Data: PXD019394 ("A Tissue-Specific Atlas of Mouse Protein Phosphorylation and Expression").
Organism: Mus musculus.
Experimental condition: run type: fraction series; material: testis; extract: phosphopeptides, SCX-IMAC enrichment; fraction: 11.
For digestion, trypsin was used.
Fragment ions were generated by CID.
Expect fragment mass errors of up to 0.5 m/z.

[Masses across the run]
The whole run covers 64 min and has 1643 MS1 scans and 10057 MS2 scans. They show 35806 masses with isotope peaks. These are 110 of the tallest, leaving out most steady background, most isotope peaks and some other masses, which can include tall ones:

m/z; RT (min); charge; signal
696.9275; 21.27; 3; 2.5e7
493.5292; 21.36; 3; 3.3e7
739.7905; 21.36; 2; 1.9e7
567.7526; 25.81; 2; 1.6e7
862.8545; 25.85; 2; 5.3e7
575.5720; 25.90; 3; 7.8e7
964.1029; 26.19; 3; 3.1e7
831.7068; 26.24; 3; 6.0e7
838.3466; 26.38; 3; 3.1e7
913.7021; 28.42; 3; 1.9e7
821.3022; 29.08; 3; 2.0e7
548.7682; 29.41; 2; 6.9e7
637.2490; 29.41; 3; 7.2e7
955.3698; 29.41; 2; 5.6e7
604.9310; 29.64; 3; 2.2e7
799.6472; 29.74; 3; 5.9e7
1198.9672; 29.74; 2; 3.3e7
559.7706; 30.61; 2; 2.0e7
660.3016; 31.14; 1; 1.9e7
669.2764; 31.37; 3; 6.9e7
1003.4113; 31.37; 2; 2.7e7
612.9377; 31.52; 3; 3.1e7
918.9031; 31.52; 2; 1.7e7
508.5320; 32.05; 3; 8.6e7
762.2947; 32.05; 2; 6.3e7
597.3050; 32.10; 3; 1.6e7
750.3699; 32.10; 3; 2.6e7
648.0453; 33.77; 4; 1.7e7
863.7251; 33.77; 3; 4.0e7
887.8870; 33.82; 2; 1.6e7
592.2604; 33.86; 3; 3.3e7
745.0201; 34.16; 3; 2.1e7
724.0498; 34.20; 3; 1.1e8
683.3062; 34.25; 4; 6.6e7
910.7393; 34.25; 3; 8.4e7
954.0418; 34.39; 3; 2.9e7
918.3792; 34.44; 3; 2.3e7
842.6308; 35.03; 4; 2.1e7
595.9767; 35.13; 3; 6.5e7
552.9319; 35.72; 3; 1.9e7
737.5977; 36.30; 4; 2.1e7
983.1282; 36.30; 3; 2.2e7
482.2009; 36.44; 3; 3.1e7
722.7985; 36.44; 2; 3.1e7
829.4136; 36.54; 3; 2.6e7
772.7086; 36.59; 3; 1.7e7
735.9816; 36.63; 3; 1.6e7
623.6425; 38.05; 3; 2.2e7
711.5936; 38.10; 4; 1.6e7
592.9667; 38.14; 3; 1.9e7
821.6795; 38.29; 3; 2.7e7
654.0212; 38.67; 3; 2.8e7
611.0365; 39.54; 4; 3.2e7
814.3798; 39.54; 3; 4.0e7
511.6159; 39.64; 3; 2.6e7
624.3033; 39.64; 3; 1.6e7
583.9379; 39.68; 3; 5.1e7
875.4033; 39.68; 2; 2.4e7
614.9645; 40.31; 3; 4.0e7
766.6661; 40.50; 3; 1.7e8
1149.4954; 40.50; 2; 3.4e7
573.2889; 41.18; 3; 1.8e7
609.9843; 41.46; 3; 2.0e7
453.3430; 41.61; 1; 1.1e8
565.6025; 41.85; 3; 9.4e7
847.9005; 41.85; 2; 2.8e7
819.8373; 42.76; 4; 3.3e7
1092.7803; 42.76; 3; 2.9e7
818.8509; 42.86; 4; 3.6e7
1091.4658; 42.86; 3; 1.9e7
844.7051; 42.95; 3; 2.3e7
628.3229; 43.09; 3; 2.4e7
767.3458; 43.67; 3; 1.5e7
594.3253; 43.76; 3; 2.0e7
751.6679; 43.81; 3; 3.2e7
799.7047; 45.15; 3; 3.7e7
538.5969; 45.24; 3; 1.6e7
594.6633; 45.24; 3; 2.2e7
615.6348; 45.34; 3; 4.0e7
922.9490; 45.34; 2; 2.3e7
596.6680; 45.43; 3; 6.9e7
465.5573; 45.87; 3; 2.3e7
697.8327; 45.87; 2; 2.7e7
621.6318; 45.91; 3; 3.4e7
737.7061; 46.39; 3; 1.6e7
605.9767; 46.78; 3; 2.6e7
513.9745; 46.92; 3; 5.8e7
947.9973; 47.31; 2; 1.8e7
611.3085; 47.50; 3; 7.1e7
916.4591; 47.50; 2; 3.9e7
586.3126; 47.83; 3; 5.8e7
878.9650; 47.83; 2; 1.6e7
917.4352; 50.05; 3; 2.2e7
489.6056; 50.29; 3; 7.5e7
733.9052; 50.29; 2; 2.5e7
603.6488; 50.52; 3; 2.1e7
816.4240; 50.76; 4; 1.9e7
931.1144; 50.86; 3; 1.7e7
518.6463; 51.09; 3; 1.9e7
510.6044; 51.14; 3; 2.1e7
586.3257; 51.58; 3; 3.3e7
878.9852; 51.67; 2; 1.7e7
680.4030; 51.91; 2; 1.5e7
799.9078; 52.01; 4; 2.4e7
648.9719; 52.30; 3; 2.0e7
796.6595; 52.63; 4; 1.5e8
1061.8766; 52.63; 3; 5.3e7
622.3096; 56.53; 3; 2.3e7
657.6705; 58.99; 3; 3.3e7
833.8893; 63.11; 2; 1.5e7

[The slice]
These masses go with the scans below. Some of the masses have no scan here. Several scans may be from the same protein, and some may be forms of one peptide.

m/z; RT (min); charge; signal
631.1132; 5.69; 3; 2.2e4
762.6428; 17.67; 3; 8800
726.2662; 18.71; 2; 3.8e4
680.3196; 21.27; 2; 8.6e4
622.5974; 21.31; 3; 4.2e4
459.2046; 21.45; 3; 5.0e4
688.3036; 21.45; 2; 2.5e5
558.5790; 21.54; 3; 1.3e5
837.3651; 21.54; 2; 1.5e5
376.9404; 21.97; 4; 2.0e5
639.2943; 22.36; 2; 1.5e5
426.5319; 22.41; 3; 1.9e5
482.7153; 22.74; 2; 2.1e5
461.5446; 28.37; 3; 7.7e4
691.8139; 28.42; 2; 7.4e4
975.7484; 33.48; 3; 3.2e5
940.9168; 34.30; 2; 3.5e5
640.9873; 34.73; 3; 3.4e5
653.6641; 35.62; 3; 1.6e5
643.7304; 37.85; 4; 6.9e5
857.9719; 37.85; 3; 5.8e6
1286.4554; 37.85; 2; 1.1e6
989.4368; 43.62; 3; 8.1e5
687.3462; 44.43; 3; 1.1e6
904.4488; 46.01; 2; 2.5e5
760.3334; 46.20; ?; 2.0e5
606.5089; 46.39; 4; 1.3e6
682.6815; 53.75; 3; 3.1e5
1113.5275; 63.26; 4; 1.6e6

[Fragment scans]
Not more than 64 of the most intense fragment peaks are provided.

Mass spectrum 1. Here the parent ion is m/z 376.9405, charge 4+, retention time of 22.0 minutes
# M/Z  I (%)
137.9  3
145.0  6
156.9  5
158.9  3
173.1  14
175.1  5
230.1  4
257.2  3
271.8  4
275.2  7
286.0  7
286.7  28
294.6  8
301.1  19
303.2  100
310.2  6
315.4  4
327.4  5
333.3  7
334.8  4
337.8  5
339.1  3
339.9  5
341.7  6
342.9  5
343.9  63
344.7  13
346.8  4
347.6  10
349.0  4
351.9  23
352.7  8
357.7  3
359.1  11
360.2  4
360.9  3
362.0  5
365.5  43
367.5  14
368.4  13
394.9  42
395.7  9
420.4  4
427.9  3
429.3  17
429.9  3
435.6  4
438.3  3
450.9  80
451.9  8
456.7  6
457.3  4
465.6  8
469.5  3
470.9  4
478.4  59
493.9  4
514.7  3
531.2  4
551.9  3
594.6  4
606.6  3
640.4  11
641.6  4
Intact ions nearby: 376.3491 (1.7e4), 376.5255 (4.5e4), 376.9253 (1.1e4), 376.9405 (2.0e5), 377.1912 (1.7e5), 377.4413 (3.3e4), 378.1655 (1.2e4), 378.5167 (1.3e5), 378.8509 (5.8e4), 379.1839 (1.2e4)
Candidates:
1. HHKSDPYSAGHLR - near certain, 98%
Protein: Bromodomain-containing protein 4 (Brd4, Q9ESU6)
Annotation:
175.1  y(1)
640.4  y(6)
450.9  y(8)²⁺
301.1  y(8)³⁺
275.2  b(2)
303.2  b(5)²⁺
351.9  b(6)²⁺

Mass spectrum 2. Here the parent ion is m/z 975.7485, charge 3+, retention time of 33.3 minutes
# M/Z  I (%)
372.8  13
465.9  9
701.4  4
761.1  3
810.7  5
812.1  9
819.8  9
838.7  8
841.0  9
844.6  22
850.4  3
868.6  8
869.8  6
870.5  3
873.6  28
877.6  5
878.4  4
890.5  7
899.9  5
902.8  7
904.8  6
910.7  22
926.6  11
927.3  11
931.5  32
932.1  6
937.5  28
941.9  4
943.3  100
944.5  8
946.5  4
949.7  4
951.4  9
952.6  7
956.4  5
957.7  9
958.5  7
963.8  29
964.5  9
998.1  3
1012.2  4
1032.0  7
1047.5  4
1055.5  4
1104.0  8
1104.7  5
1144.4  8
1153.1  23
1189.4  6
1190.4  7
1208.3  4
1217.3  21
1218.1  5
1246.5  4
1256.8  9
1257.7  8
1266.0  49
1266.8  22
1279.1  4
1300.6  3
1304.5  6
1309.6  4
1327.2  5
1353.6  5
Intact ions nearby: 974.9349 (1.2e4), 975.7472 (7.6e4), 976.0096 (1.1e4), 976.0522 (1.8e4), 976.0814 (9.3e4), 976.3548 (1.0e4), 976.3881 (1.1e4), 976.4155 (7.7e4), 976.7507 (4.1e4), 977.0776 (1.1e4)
Candidates:
1. GYSSPEPDIQDS[Phospho]S[Phospho]GSEAQSVKPSTRR - long shot, 25%
2. GYSSPEPDIQDS[Phospho]SGSEAQS[Phospho]VKPSTRR - long shot, 15%
3. GYSSPEPDIQDS[Phospho]SGS[Phospho]EAQSVKPSTRR - long shot, 15%
4. GYSSPEPDIQDSSGS[Phospho]EAQS[Phospho]VKPSTRR - long shot, 10%
Protein: Oxysterol-binding protein-related protein 8 (Osbpl8, B9EJ86), if the peptide is right
Annotation, taking the likeliest candidate:
372.8  y(6)²⁺
465.9  y(8)²⁺
868.6  y(15)²⁺
926.6  y(16)²⁺
1153.1  y(20)²⁺
1266.0  y(22)²⁺
844.6  y(22)³⁺
1309.6  y(23)²⁺
873.6  y(23)³⁺
946.5  b(9)
1189.4  b(11)
819.8  y(15)-H3PO4²⁺
877.6  y(16)-H3PO4²⁺
1055.5  y(19)-H3PO4²⁺
949.7  b(18)-H3PO4²⁺
1327.2  b(25)-H3PO4²⁺
1217.3  y(22)-H3PO4²⁺ or y(21)²⁺
943.3  prec-H3PO4³⁺

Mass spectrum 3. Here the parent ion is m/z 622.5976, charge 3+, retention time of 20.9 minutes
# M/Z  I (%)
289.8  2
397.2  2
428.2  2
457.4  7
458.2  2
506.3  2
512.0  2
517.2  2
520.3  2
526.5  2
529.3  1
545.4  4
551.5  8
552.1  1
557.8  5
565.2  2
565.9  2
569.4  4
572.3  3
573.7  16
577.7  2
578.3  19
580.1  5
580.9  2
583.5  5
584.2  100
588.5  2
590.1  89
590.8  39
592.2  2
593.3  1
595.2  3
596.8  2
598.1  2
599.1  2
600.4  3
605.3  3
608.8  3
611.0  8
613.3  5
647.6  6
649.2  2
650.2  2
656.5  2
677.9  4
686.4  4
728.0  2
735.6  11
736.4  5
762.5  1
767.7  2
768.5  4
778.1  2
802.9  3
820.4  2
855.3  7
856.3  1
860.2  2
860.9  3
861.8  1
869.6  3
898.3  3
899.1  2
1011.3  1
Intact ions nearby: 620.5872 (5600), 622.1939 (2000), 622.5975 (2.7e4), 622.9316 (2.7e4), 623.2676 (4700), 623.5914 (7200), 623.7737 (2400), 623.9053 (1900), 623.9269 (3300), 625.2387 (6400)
Candidates:
1. KS[Phospho]TGDSQNLGSSS[Phospho]PGRK - likely, 75%
2. KST[Phospho]GDSQNLGSSS[Phospho]PGRK - long shot, 10%
3. KS[Phospho]TGDSQNLGSS[Phospho]SPGRK - long shot, 5%
Protein: Growth arrest-specific protein 7 (Gas7, F6QB26)
Annotation, taking the likeliest candidate:
735.6  y(14)²⁺
869.6  y(16)²⁺
506.3  b(9)²⁺
578.3  b(11)²⁺
600.4  y(12)-H3PO4²⁺
820.4  y(16)-H3PO4²⁺
551.5  b(5)-H2O
590.1  prec-H3PO4³⁺

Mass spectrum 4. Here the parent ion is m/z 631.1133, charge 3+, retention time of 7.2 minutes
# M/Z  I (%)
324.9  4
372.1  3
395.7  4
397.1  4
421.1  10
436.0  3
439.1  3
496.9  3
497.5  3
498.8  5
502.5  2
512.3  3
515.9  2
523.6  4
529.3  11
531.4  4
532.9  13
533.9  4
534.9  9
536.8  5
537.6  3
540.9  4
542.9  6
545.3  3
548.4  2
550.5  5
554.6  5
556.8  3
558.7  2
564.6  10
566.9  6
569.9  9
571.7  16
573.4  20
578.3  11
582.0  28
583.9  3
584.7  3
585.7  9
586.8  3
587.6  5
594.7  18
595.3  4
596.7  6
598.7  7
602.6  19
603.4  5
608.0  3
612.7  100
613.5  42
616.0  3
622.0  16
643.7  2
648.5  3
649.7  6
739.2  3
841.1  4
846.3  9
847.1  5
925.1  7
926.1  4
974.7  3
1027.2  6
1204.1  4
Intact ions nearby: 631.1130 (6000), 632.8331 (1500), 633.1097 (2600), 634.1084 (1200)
Candidates: not identified

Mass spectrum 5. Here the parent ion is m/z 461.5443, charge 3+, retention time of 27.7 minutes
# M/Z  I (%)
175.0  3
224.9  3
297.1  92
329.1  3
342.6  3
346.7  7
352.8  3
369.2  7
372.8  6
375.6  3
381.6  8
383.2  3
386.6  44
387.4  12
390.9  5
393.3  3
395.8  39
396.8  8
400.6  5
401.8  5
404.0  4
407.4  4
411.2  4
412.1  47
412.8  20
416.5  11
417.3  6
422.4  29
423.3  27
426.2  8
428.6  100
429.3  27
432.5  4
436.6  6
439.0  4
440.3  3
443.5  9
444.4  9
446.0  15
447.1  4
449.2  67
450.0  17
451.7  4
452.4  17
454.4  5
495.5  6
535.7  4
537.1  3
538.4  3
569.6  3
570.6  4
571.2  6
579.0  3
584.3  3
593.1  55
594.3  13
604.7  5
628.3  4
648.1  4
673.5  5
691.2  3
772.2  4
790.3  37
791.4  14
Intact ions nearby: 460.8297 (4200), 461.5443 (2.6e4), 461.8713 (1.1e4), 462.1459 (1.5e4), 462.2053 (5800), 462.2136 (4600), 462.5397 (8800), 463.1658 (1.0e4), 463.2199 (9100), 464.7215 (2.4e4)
Candidates:
1. SHPGGGPTVPS[Phospho]PGR - very likely, 90%
Annotation:
175.0  y(1)
329.1  y(3)
593.1  y(5)
297.1  y(5)²⁺
446.0  y(8)²⁺
790.3  b(9)
395.8  b(9)²⁺
386.6  b(9)-H2O²⁺
428.6  prec-H3PO4³⁺
791.4  b(9) M+1

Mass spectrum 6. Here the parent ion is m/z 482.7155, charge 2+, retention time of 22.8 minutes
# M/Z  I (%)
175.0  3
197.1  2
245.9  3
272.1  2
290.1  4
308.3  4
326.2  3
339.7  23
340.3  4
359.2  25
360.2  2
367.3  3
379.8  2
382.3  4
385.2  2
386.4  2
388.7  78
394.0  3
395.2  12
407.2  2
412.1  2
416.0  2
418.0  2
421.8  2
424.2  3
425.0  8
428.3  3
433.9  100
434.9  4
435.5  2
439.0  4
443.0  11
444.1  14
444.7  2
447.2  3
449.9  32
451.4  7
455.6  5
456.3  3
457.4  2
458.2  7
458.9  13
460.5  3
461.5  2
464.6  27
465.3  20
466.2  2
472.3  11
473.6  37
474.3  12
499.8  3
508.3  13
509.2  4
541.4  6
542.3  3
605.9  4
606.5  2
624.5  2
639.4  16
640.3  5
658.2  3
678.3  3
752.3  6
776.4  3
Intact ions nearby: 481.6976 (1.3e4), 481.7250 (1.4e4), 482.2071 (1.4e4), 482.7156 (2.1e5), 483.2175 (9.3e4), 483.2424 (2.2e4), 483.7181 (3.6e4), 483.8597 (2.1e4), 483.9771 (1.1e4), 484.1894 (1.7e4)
Candidates:
1. STHS[Phospho]LPSR - very likely, 90%
Protein: Protein transport protein Sec16A (Sec16a, E9QAT4)
Annotation:
175.0  y(1)
359.2  y(3)
472.3  y(4)
639.4  y(5)
776.4  y(6)
388.7  y(6)²⁺
326.2  b(3)
541.4  y(5)-H3PO4
678.3  y(6)-H3PO4
339.7  y(6)-H3PO4²⁺
308.3  b(3)-H2O
395.2  b(4)-H3PO4
508.3  b(5)-H3PO4
433.9  prec-H3PO4²⁺
473.6  prec-H2O²⁺
360.2  y(3) M+1
509.2  b(5)-H3PO4 M+1
640.3  y(5) M+1

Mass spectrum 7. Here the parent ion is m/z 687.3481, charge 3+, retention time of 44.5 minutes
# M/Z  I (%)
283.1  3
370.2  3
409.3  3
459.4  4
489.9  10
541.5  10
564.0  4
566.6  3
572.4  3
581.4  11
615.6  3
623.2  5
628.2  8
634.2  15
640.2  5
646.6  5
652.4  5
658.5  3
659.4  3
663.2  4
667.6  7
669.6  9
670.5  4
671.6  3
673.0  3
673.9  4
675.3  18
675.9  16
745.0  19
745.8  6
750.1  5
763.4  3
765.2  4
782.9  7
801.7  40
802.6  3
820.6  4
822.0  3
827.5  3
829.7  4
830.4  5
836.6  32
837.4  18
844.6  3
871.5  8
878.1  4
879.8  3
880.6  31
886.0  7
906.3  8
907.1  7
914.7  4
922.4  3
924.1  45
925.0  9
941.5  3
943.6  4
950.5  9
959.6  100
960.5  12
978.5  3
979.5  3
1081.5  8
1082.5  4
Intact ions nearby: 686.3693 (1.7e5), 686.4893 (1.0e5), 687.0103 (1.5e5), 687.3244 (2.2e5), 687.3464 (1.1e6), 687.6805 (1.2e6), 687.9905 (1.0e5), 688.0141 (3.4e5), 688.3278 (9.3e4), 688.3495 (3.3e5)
Candidates:
1. AAASSALEDLDLSREEVQR - near certain, 99%
Protein: Protein kintoun (Dnaaf2, Q8BPI1)
Annotation:
745.0  y(12)²⁺
801.7  y(13)²⁺
836.6  y(14)²⁺
880.6  y(15)²⁺
924.1  y(16)²⁺
959.6  y(17)²⁺
459.4  b(6)
572.4  b(7)
943.6  b(18)²⁺
950.5  y(17)-H2O²⁺
370.2  b(5)-H2O

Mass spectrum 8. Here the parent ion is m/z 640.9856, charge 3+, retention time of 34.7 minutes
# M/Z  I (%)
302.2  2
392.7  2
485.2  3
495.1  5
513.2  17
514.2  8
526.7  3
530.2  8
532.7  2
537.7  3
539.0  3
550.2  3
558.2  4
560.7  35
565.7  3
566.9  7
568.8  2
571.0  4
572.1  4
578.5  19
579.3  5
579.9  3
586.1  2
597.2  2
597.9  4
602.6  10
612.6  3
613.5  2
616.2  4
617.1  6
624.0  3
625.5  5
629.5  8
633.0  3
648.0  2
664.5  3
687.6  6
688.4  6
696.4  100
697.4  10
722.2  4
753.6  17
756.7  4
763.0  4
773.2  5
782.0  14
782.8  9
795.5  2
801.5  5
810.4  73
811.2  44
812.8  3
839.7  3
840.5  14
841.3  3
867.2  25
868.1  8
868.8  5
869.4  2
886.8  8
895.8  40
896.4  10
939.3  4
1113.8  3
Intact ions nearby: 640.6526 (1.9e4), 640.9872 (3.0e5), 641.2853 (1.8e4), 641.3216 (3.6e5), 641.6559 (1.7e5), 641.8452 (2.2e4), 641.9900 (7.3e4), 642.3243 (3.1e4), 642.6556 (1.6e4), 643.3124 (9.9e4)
Candidates:
1. MGLGGNPYGPAGTGKTESVK - very likely, 90%
Protein: Cytoplasmic dynein 2 heavy chain 1 (Dync2h1, Q45VK7)
Annotation:
648.0  y(13)²⁺
696.4  y(14)²⁺
753.6  y(15)²⁺
782.0  y(16)²⁺
810.4  y(17)²⁺
867.2  y(18)²⁺
895.8  y(19)²⁺
302.2  b(3)
530.2  b(6)
513.2  b(6)-NH3
578.5  b(13)-H2O²⁺ or y(18)³⁺

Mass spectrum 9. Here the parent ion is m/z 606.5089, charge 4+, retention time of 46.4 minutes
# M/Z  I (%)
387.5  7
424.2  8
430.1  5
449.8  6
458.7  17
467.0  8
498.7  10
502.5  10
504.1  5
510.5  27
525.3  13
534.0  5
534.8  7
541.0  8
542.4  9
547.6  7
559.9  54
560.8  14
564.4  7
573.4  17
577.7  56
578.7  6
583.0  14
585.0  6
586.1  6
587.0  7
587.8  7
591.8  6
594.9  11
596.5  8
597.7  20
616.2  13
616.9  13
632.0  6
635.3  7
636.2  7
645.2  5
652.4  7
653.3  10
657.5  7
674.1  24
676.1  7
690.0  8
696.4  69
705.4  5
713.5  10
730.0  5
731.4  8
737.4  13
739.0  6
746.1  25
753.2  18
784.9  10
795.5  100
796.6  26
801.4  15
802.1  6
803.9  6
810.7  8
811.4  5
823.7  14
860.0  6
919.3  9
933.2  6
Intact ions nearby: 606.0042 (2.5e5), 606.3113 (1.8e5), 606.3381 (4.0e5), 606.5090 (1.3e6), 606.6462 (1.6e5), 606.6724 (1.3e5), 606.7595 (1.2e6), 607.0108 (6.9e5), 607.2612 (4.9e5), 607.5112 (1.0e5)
Candidates:
1. STS[Phospho]PHDVDLC[Carbamidomethyl]LVSPC[Carbamidomethyl]EFSHR - likely, 75%
2. S[Phospho]TSPHDVDLC[Carbamidomethyl]LVSPC[Carbamidomethyl]EFSHR - long shot, 15%
3. ST[Phospho]SPHDVDLC[Carbamidomethyl]LVSPC[Carbamidomethyl]EFSHR - long shot, 10%
Protein: Microtubule-associated protein 1S (Map1s, Q8C052)
Annotation, taking the likeliest candidate:
510.5  y(8)²⁺
559.9  y(9)²⁺
616.2  y(10)²⁺
696.4  y(11)²⁺
753.2  y(12)²⁺
502.5  y(12)³⁺
860.0  y(14)²⁺
919.3  b(8)
653.3  b(11)²⁺
737.4  b(13)-H2O²⁺

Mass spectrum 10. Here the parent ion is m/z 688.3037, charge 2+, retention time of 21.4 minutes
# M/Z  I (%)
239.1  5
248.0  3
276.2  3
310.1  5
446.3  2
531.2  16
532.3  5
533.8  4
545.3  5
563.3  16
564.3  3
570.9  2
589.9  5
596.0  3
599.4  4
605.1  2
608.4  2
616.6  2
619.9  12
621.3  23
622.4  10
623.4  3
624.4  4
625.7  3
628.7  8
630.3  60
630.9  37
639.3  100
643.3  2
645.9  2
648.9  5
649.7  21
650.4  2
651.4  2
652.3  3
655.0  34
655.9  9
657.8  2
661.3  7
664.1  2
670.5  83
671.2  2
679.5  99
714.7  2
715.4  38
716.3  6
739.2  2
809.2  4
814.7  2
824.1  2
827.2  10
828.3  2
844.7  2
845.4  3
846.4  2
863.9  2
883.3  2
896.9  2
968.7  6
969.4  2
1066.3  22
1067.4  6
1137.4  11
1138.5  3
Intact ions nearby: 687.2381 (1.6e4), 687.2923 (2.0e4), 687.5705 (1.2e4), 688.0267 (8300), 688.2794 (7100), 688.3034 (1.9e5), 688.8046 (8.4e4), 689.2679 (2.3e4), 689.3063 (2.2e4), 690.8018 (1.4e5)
Candidates:
1. HTAPSS[Phospho]PSPGTRT - very likely, 85%
2. HTAPS[Phospho]SPSPGTRT - long shot, 10%
Protein: Transforming growth factor-beta receptor-associated protein 1 (Tgfbrap1, Q3UR70)
Annotation, taking the likeliest candidate:
276.2  y(2)
531.2  y(5)
715.4  y(7)
1066.3  y(10)
533.8  y(10)²⁺
1137.4  y(11)
619.9  y(12)²⁺
239.1  b(2)
310.1  b(3)
661.3  b(6)
845.4  b(8)
628.7  b(12)²⁺
570.9  y(12)-H3PO4²⁺
563.3  b(6)-H3PO4
827.2  b(8)-H2O
639.3  prec-H3PO4²⁺
679.5  prec-H2O²⁺
532.3  y(5) M+1
564.3  b(6)-H3PO4 M+1
716.3  y(7) M+1
828.3  b(8)-H2O M+1
846.4  b(8) M+1
1067.4  y(10) M+1
1138.5  y(11) M+1

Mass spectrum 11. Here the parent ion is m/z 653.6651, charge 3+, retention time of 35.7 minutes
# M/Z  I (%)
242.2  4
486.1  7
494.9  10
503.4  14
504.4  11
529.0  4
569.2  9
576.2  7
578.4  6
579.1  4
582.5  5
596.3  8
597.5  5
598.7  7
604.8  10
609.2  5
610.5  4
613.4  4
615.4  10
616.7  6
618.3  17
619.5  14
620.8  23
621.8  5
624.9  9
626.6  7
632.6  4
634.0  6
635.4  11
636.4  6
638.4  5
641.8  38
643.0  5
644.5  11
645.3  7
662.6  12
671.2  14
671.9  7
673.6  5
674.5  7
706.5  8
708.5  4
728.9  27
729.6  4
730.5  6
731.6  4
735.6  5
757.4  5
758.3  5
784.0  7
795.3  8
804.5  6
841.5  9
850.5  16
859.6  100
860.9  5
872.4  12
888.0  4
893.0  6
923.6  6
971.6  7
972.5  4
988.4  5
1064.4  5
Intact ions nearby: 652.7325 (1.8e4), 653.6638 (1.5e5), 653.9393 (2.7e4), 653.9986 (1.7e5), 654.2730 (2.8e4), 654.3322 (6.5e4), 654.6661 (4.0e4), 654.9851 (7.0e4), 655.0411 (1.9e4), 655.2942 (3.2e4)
Candidates:
1. LQEELDRSPSSVDGSAIR - near certain, 99%
Protein: Cilia- and flagella-associated protein 119 (Cfap119, Q6NZQ0)
Annotation:
503.4  y(5)
618.3  y(6)
804.5  y(8)
988.4  y(10)
494.9  y(10)²⁺
730.5  y(14)²⁺
859.6  y(16)²⁺
923.6  y(17)²⁺
242.2  b(2)
613.4  b(5)
971.6  b(8)
578.4  b(10)²⁺
671.2  b(12)²⁺
728.9  b(13)²⁺
757.4  b(14)²⁺
893.0  b(17)²⁺
850.5  y(16)-H2O²⁺
662.6  b(12)-H2O²⁺
972.5  b(8) M+1

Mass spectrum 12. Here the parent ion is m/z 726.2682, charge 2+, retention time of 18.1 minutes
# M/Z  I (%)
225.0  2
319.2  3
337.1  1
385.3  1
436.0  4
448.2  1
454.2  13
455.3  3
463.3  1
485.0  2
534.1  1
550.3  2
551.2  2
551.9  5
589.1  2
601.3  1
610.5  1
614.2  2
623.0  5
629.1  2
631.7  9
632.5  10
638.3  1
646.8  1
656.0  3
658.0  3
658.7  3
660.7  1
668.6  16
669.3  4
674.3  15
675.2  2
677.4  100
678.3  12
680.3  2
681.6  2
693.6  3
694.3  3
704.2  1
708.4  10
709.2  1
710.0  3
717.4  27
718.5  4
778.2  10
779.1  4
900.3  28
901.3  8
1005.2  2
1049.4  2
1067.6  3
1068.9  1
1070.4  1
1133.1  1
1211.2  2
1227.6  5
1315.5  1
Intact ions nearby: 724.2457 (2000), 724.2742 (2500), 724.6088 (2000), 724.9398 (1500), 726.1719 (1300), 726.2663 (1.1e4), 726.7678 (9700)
Candidates:
1. HSC[Carbamidomethyl]S[Phospho]PEPEEGSR - near certain, 99%
Protein: Cullin-9 (Cul9, Q80TT8)
Annotation:
319.2  y(3)
674.3  y(6)
900.3  y(8)
1067.6  y(9)
1227.6  y(10)
658.0  y(11)²⁺
551.9  b(4)
778.2  b(6)
454.2  b(4)-H3PO4
551.2  b(5)-H3PO4
680.3  b(6)-H3PO4
677.4  prec-H3PO4²⁺
717.4  prec-H2O²⁺
455.3  b(4)-H3PO4 M+1
675.2  y(6) M+1
779.1  b(6) M+1
901.3  y(8) M+1

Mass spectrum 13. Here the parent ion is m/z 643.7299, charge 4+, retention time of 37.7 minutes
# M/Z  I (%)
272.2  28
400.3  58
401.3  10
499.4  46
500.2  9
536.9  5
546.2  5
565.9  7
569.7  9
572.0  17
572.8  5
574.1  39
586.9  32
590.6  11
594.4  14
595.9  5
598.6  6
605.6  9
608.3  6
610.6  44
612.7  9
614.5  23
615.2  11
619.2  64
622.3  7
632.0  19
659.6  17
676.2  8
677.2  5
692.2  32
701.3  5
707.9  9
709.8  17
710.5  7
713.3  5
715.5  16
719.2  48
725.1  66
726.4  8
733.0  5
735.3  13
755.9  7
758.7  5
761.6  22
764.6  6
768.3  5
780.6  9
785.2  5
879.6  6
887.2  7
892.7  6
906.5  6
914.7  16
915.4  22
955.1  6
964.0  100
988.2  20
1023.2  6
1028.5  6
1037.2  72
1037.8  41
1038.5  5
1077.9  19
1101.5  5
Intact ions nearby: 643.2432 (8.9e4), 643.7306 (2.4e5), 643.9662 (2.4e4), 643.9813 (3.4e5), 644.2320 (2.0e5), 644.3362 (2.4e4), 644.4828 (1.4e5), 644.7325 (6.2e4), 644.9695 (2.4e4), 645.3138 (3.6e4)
Candidates:
1. HEAEDC[Carbamidomethyl]KFS[Phospho]DDS[Phospho]DDDFVQPR - very likely, 90%
Protein: Transcription intermediary factor 1-alpha (Trim24, Q64127)
Annotation:
272.2  y(2)
400.3  y(3)
499.4  y(4)
761.6  y(6)
707.9  b(11)²⁺
906.5  b(14)²⁺
964.0  b(15)²⁺
1037.2  b(16)²⁺
692.2  b(16)³⁺
725.1  b(17)³⁺
988.2  b(16)-H3PO4²⁺
1077.9  b(17)-H2O²⁺
619.2  prec-H3PO4⁴⁺
401.3  y(3) M+1
500.2  y(4) M+1

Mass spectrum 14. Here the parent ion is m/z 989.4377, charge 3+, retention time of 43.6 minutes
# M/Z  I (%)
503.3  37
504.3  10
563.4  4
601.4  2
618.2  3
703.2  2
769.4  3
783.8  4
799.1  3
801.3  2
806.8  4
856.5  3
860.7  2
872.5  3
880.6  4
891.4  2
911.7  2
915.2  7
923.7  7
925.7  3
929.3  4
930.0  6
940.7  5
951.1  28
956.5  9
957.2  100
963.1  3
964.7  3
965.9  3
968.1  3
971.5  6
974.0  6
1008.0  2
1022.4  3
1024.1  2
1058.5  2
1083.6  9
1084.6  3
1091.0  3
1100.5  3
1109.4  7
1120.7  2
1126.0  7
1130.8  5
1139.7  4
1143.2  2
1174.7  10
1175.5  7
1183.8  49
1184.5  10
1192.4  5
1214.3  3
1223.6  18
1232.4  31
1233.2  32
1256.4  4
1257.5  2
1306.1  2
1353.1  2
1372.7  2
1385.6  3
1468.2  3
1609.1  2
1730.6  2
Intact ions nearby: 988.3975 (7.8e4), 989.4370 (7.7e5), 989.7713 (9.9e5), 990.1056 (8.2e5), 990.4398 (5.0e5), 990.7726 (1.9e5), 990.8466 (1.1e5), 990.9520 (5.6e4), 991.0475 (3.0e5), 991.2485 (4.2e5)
Candidates:
1. GS[Phospho]PVRHSPPELSQEEFGESFADPGSSR - toss-up, 55%
2. GSPVRHS[Phospho]PPELSQEEFGESFADPGSSR - long shot, 30%
Protein: Protein transport protein Sec16A (Sec16a, E9QAT4)
Annotation, taking the likeliest candidate:
503.3  y(5)
618.2  y(6)
1109.4  y(11)
1385.6  y(13)
1083.6  y(20)²⁺
801.3  b(7)
1022.4  b(18)²⁺
1174.7  b(21)²⁺
1353.1  b(25)²⁺
806.8  b(15)-H3PO4²⁺
880.6  b(16)-H3PO4²⁺
1126.0  b(21)-H3PO4²⁺
1183.8  b(22)-H3PO4²⁺
1223.6  b(22)-H2O²⁺
1232.4  b(22)²⁺ or b(23)-H3PO4²⁺
957.2  prec-H3PO4³⁺
504.3  y(5) M+1

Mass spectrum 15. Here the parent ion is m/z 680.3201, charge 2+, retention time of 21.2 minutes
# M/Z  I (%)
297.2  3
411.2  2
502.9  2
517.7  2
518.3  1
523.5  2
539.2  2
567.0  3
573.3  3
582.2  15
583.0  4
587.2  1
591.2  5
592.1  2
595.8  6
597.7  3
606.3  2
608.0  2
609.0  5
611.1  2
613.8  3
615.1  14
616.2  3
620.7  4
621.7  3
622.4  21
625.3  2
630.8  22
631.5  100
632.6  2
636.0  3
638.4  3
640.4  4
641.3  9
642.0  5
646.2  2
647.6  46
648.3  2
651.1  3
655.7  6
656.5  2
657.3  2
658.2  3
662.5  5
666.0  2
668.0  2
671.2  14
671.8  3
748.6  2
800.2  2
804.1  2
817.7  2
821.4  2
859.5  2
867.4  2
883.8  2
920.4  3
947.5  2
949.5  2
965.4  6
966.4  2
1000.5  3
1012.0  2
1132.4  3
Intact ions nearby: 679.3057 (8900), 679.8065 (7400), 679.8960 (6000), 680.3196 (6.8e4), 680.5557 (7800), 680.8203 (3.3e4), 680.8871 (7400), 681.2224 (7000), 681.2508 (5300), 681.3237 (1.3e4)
Candidates:
1. VKS[Phospho]PETVKS[Phospho]PK - likely, 80%
Protein: Titin (Ttn, A2ASS6), if the peptide is right
Annotation:
638.4  y(5)
965.4  y(8)
1132.4  y(9)
630.8  y(10)²⁺
641.3  y(6)-H3PO4
867.4  y(8)-H3PO4
582.2  y(10)-H3PO4²⁺
297.2  b(3)-H3PO4
631.5  prec-H3PO4²⁺
671.2  prec-H2O²⁺
966.4  y(8) M+1

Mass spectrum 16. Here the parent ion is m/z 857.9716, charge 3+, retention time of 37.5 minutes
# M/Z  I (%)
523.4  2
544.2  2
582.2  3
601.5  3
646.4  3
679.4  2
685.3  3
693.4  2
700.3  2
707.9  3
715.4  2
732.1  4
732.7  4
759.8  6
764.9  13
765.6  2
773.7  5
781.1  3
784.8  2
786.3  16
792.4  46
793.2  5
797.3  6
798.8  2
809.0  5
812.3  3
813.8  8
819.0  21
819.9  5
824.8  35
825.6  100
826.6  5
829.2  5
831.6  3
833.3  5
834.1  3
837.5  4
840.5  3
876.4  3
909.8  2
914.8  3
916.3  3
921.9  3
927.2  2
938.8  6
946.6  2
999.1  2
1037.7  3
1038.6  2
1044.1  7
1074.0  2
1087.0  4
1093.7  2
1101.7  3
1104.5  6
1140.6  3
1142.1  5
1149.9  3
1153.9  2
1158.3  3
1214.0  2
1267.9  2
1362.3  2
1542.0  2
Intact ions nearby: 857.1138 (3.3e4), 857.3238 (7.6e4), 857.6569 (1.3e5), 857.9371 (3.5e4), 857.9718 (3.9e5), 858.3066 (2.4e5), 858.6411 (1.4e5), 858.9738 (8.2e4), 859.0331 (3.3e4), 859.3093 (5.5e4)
Candidates:
1. HEAEDC[Carbamidomethyl]KFS[Phospho]DDS[Phospho]DDDFVQPR - near certain, 99%
Protein: Transcription intermediary factor 1-alpha (Trim24, Q64127)
Annotation:
646.4  y(5)
876.4  y(7)
1158.3  y(9)
582.2  b(5)
707.9  b(11)²⁺
1087.0  b(17)²⁺
1104.5  y(18)-H3PO4²⁺
601.5  b(10)-H3PO4²⁺
914.8  b(15)-H3PO4²⁺
825.6  prec-H3PO4³⁺

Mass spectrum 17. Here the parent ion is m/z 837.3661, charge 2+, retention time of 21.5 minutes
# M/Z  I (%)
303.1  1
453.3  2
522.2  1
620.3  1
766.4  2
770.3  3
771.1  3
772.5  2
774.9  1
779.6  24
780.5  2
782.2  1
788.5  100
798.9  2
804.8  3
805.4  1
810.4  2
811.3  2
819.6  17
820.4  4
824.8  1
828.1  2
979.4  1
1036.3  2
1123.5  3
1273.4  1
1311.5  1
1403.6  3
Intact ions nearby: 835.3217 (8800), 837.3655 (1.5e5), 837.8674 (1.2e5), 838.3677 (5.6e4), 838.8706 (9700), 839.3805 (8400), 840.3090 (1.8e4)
Candidates:
1. RNS[Phospho]LSGSSTGSQEQR - very likely, 95%
Protein: Serine/threonine-protein kinase WNK4 (Wnk4, Q80UE6)
Annotation:
303.1  y(2)
1036.3  y(10)
1123.5  y(11)
1403.6  y(13)
453.3  b(4)-H3PO4
620.3  b(5)-H2O
788.5  prec-H3PO4²⁺

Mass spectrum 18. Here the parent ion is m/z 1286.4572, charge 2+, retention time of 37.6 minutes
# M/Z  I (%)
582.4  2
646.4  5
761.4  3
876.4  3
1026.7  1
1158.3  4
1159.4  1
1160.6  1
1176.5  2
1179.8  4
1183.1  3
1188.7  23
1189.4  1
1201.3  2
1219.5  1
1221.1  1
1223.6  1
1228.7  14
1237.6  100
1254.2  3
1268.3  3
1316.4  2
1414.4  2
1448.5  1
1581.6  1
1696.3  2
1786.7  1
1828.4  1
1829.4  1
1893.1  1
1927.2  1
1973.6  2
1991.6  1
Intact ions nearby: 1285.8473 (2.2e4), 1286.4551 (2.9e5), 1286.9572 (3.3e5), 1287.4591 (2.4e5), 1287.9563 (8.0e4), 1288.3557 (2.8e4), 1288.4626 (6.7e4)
Same neutral mass as scan 16, at another charge and at about the same time. Shared peaks include scan 16's y(5), y(7) and y(9).
Candidates:
1. HEAEDC[Carbamidomethyl]KFS[Phospho]DDS[Phospho]DDDFVQPR - very likely, 90%
Protein: Transcription intermediary factor 1-alpha (Trim24, Q64127)
Annotation:
646.4  y(5)
761.4  y(6)
876.4  y(7)
1158.3  y(9)
1414.4  b(11)
1201.3  b(10)-H3PO4
1316.4  b(11)-H3PO4
1828.4  b(15)-H3PO4
1237.6  prec-H3PO4²⁺
1159.4  y(9) M+1
1829.4  b(15)-H3PO4 M+1

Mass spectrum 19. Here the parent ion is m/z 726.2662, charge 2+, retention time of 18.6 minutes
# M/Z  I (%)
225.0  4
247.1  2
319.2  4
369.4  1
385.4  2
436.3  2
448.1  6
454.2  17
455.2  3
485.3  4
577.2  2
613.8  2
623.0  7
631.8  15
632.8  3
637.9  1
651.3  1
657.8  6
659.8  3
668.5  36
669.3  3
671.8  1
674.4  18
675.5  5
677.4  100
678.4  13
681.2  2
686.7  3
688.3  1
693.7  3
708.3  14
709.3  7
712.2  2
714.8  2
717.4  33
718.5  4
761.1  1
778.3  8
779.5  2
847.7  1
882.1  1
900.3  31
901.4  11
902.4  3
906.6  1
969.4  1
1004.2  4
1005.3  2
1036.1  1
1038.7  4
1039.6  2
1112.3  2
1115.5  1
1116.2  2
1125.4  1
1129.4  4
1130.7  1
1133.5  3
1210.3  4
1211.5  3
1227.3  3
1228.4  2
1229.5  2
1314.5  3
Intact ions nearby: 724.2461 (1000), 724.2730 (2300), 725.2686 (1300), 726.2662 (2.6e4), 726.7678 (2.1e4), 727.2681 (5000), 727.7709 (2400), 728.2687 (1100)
Same precursor as scan 12. Shared peaks include that scan's b(6), y(3), y(6), y(8), y(10) and y(11)²⁺.
Candidates:
1. HSC[Carbamidomethyl]S[Phospho]PEPEEGSR - near certain, 99%
Protein: Cullin-9 (Cul9, Q80TT8)
Annotation:
319.2  y(3)
448.1  y(4)
577.2  y(5)
674.4  y(6)
900.3  y(8)
1227.3  y(10)
1314.5  y(11)
657.8  y(11)²⁺
225.0  b(2)
778.3  b(6)
1004.2  b(8)
1133.5  b(9)
969.4  y(9)-H3PO4
485.3  y(9)-H3PO4²⁺
1129.4  y(10)-H3PO4
1210.3  y(10)-NH3
454.2  b(4)-H3PO4
677.4  prec-H3PO4²⁺
717.4  prec-H2O²⁺
455.2  b(4)-H3PO4 M+1
675.5  y(6) M+1
779.5  b(6) M+1
901.4  y(8) M+1
1005.3  b(8) M+1
1228.4  y(10) M+1

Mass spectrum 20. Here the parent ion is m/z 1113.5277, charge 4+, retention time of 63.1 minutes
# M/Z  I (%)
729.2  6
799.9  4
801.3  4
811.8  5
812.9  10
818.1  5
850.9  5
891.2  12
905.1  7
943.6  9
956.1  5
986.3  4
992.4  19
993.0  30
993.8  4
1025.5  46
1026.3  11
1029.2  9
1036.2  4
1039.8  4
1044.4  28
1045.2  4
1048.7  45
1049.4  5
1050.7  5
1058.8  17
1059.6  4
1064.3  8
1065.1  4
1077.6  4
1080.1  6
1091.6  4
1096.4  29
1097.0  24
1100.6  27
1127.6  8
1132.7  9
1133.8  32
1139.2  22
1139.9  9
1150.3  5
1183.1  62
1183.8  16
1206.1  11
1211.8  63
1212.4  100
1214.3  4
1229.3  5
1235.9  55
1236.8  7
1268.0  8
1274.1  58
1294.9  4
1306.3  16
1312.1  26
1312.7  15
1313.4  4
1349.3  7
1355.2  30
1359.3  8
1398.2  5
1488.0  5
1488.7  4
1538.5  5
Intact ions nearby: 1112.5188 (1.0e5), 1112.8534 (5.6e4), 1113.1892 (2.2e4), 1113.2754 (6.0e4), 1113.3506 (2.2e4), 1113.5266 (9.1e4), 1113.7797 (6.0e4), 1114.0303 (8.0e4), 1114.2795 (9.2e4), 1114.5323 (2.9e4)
Candidates:
1. EMQENDASMQNVVFDYLHATAFQGTPLAQAVEGPSENVRR selected as M+1 - likely, 70%
2. EMQENDASMQNVVFDYLHATAFQ[Deamidated]GTPLAQAVEGPSENVRR - long shot, 5%
Protein: Cytochrome b-c1 complex subunit 1, mitochondrial (Uqcrc1, Q9CZ13), if the peptide is right
Annotation, taking the likeliest candidate:
891.2  y(17)²⁺
1064.3  y(20)²⁺
1150.3  y(22)²⁺
1488.0  y(27)²⁺
992.4  y(27)³⁺
1096.4  y(30)³⁺
1139.2  y(31)³⁺
1211.8  y(33)³⁺
1274.1  y(35)³⁺
729.2  b(6)-H2O
801.3  b(7)-NH3
1025.5  y(28)³⁺ or y(9)-H2O

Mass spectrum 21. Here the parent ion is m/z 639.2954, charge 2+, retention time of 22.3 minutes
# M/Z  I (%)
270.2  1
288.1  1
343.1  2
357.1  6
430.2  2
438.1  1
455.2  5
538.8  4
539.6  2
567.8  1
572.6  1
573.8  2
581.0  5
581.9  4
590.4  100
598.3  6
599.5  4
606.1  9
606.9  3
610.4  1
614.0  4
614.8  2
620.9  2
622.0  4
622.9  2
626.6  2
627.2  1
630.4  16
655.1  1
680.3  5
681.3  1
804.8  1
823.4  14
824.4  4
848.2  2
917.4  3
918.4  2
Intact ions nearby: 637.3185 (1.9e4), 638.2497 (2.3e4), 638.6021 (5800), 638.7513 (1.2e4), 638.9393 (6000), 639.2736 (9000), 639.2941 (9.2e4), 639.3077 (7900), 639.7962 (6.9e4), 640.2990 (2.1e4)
Candidates:
1. MRS[Phospho]PQPASPAR - near certain, 99%
Protein: Isoform 2 of Synaptopodin (Synpo, Q8CC35-2) (or a close relative)
Annotation:
598.3  y(6)
823.4  y(8)
455.2  b(3)
680.3  b(5)
848.2  b(7)
357.1  b(3)-H3PO4
917.4  b(8)-H2O
590.4  prec-H3PO4²⁺
630.4  prec-H2O²⁺
681.3  b(5) M+1
824.4  y(8) M+1

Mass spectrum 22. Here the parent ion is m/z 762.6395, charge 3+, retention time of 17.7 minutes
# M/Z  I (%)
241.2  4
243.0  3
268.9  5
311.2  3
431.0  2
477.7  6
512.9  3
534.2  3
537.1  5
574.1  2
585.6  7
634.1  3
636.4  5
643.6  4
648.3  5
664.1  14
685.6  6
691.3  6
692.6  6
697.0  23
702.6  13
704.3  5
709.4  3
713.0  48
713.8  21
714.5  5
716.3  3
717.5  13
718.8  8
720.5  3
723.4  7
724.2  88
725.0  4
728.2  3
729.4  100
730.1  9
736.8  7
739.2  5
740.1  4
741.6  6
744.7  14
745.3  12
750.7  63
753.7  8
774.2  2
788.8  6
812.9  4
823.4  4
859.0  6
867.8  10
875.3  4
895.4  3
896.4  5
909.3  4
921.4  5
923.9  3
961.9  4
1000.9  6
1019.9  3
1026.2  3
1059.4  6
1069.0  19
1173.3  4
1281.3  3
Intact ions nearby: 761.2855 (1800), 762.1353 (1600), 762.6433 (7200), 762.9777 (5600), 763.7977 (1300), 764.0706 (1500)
Candidates: unknown

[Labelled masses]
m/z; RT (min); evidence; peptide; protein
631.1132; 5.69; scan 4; unknown; -
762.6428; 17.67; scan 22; unknown; -
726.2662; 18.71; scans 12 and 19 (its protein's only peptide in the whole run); HSC[Carbamidomethyl]S[Phospho]PEPEEGSR; Cul9 (rests on one peptide)
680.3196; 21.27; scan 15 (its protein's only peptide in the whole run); VKS[Phospho]PETVKS[Phospho]PK (uncertain); Ttn, if the peptide is right (rests on one peptide)
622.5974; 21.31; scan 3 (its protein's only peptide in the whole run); KS[Phospho]TGDSQNLGSSS[Phospho]PGRK (site uncertain); Gas7 (rests on one peptide)
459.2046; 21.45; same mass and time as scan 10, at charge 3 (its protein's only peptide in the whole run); HTAPSS[Phospho]PSPGTRT (site uncertain); Tgfbrap1 (rests on one peptide)
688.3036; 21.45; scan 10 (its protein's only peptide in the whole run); HTAPSS[Phospho]PSPGTRT (site uncertain); Tgfbrap1 (rests on one peptide)
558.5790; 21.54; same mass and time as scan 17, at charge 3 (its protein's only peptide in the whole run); RNS[Phospho]LSGSSTGSQEQR; Wnk4 (rests on one peptide)
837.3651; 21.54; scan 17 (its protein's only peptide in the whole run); RNS[Phospho]LSGSSTGSQEQR; Wnk4 (rests on one peptide)
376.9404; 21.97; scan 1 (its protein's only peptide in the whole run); HHKSDPYSAGHLR; Brd4 (rests on one peptide)
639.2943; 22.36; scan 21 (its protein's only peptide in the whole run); MRS[Phospho]PQPASPAR; Synpo (or a close relative) (rests on one peptide)
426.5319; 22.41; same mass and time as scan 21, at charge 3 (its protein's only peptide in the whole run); MRS[Phospho]PQPASPAR; Synpo (or a close relative) (rests on one peptide)
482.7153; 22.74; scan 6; STHS[Phospho]LPSR; Sec16a
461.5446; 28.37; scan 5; SHPGGGPTVPS[Phospho]PGR; -
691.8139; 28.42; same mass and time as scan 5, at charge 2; SHPGGGPTVPS[Phospho]PGR; -
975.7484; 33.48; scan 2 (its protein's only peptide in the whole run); GYSSPEPDIQDS[Phospho]S[Phospho]GSEAQSVKPSTRR (only a guess); Osbpl8, if the peptide is right (rests on one peptide)
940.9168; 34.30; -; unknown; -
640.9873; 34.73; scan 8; MGLGGNPYGPAGTGKTESVK; Dync2h1
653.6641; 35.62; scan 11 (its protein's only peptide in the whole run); LQEELDRSPSSVDGSAIR; Cfap119 (rests on one peptide)
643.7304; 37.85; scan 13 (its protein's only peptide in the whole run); HEAEDC[Carbamidomethyl]KFS[Phospho]DDS[Phospho]DDDFVQPR; Trim24 (rests on one peptide)
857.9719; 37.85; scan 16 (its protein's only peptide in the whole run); HEAEDC[Carbamidomethyl]KFS[Phospho]DDS[Phospho]DDDFVQPR; Trim24 (rests on one peptide)
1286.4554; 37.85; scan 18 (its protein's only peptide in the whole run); HEAEDC[Carbamidomethyl]KFS[Phospho]DDS[Phospho]DDDFVQPR; Trim24 (rests on one peptide)
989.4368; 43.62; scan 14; GS[Phospho]PVRHSPPELSQEEFGESFADPGSSR (site uncertain); Sec16a
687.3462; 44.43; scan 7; AAASSALEDLDLSREEVQR; Dnaaf2
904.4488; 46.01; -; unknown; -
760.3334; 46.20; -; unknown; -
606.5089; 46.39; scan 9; STS[Phospho]PHDVDLC[Carbamidomethyl]LVSPC[Carbamidomethyl]EFSHR (site uncertain); Map1s
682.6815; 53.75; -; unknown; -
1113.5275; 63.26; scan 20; EMQENDASMQNVVFDYLHATAFQGTPLAQAVEGPSENVRR selected as M+1 (uncertain); Uqcrc1, if the peptide is right

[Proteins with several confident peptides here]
- Scans 6 and 14: 2 peptides of Protein transport protein Sec16A (Sec16a, E9QAT4). These scans cover residues 1374-1381 and 2052-2078 of its 2357 residues.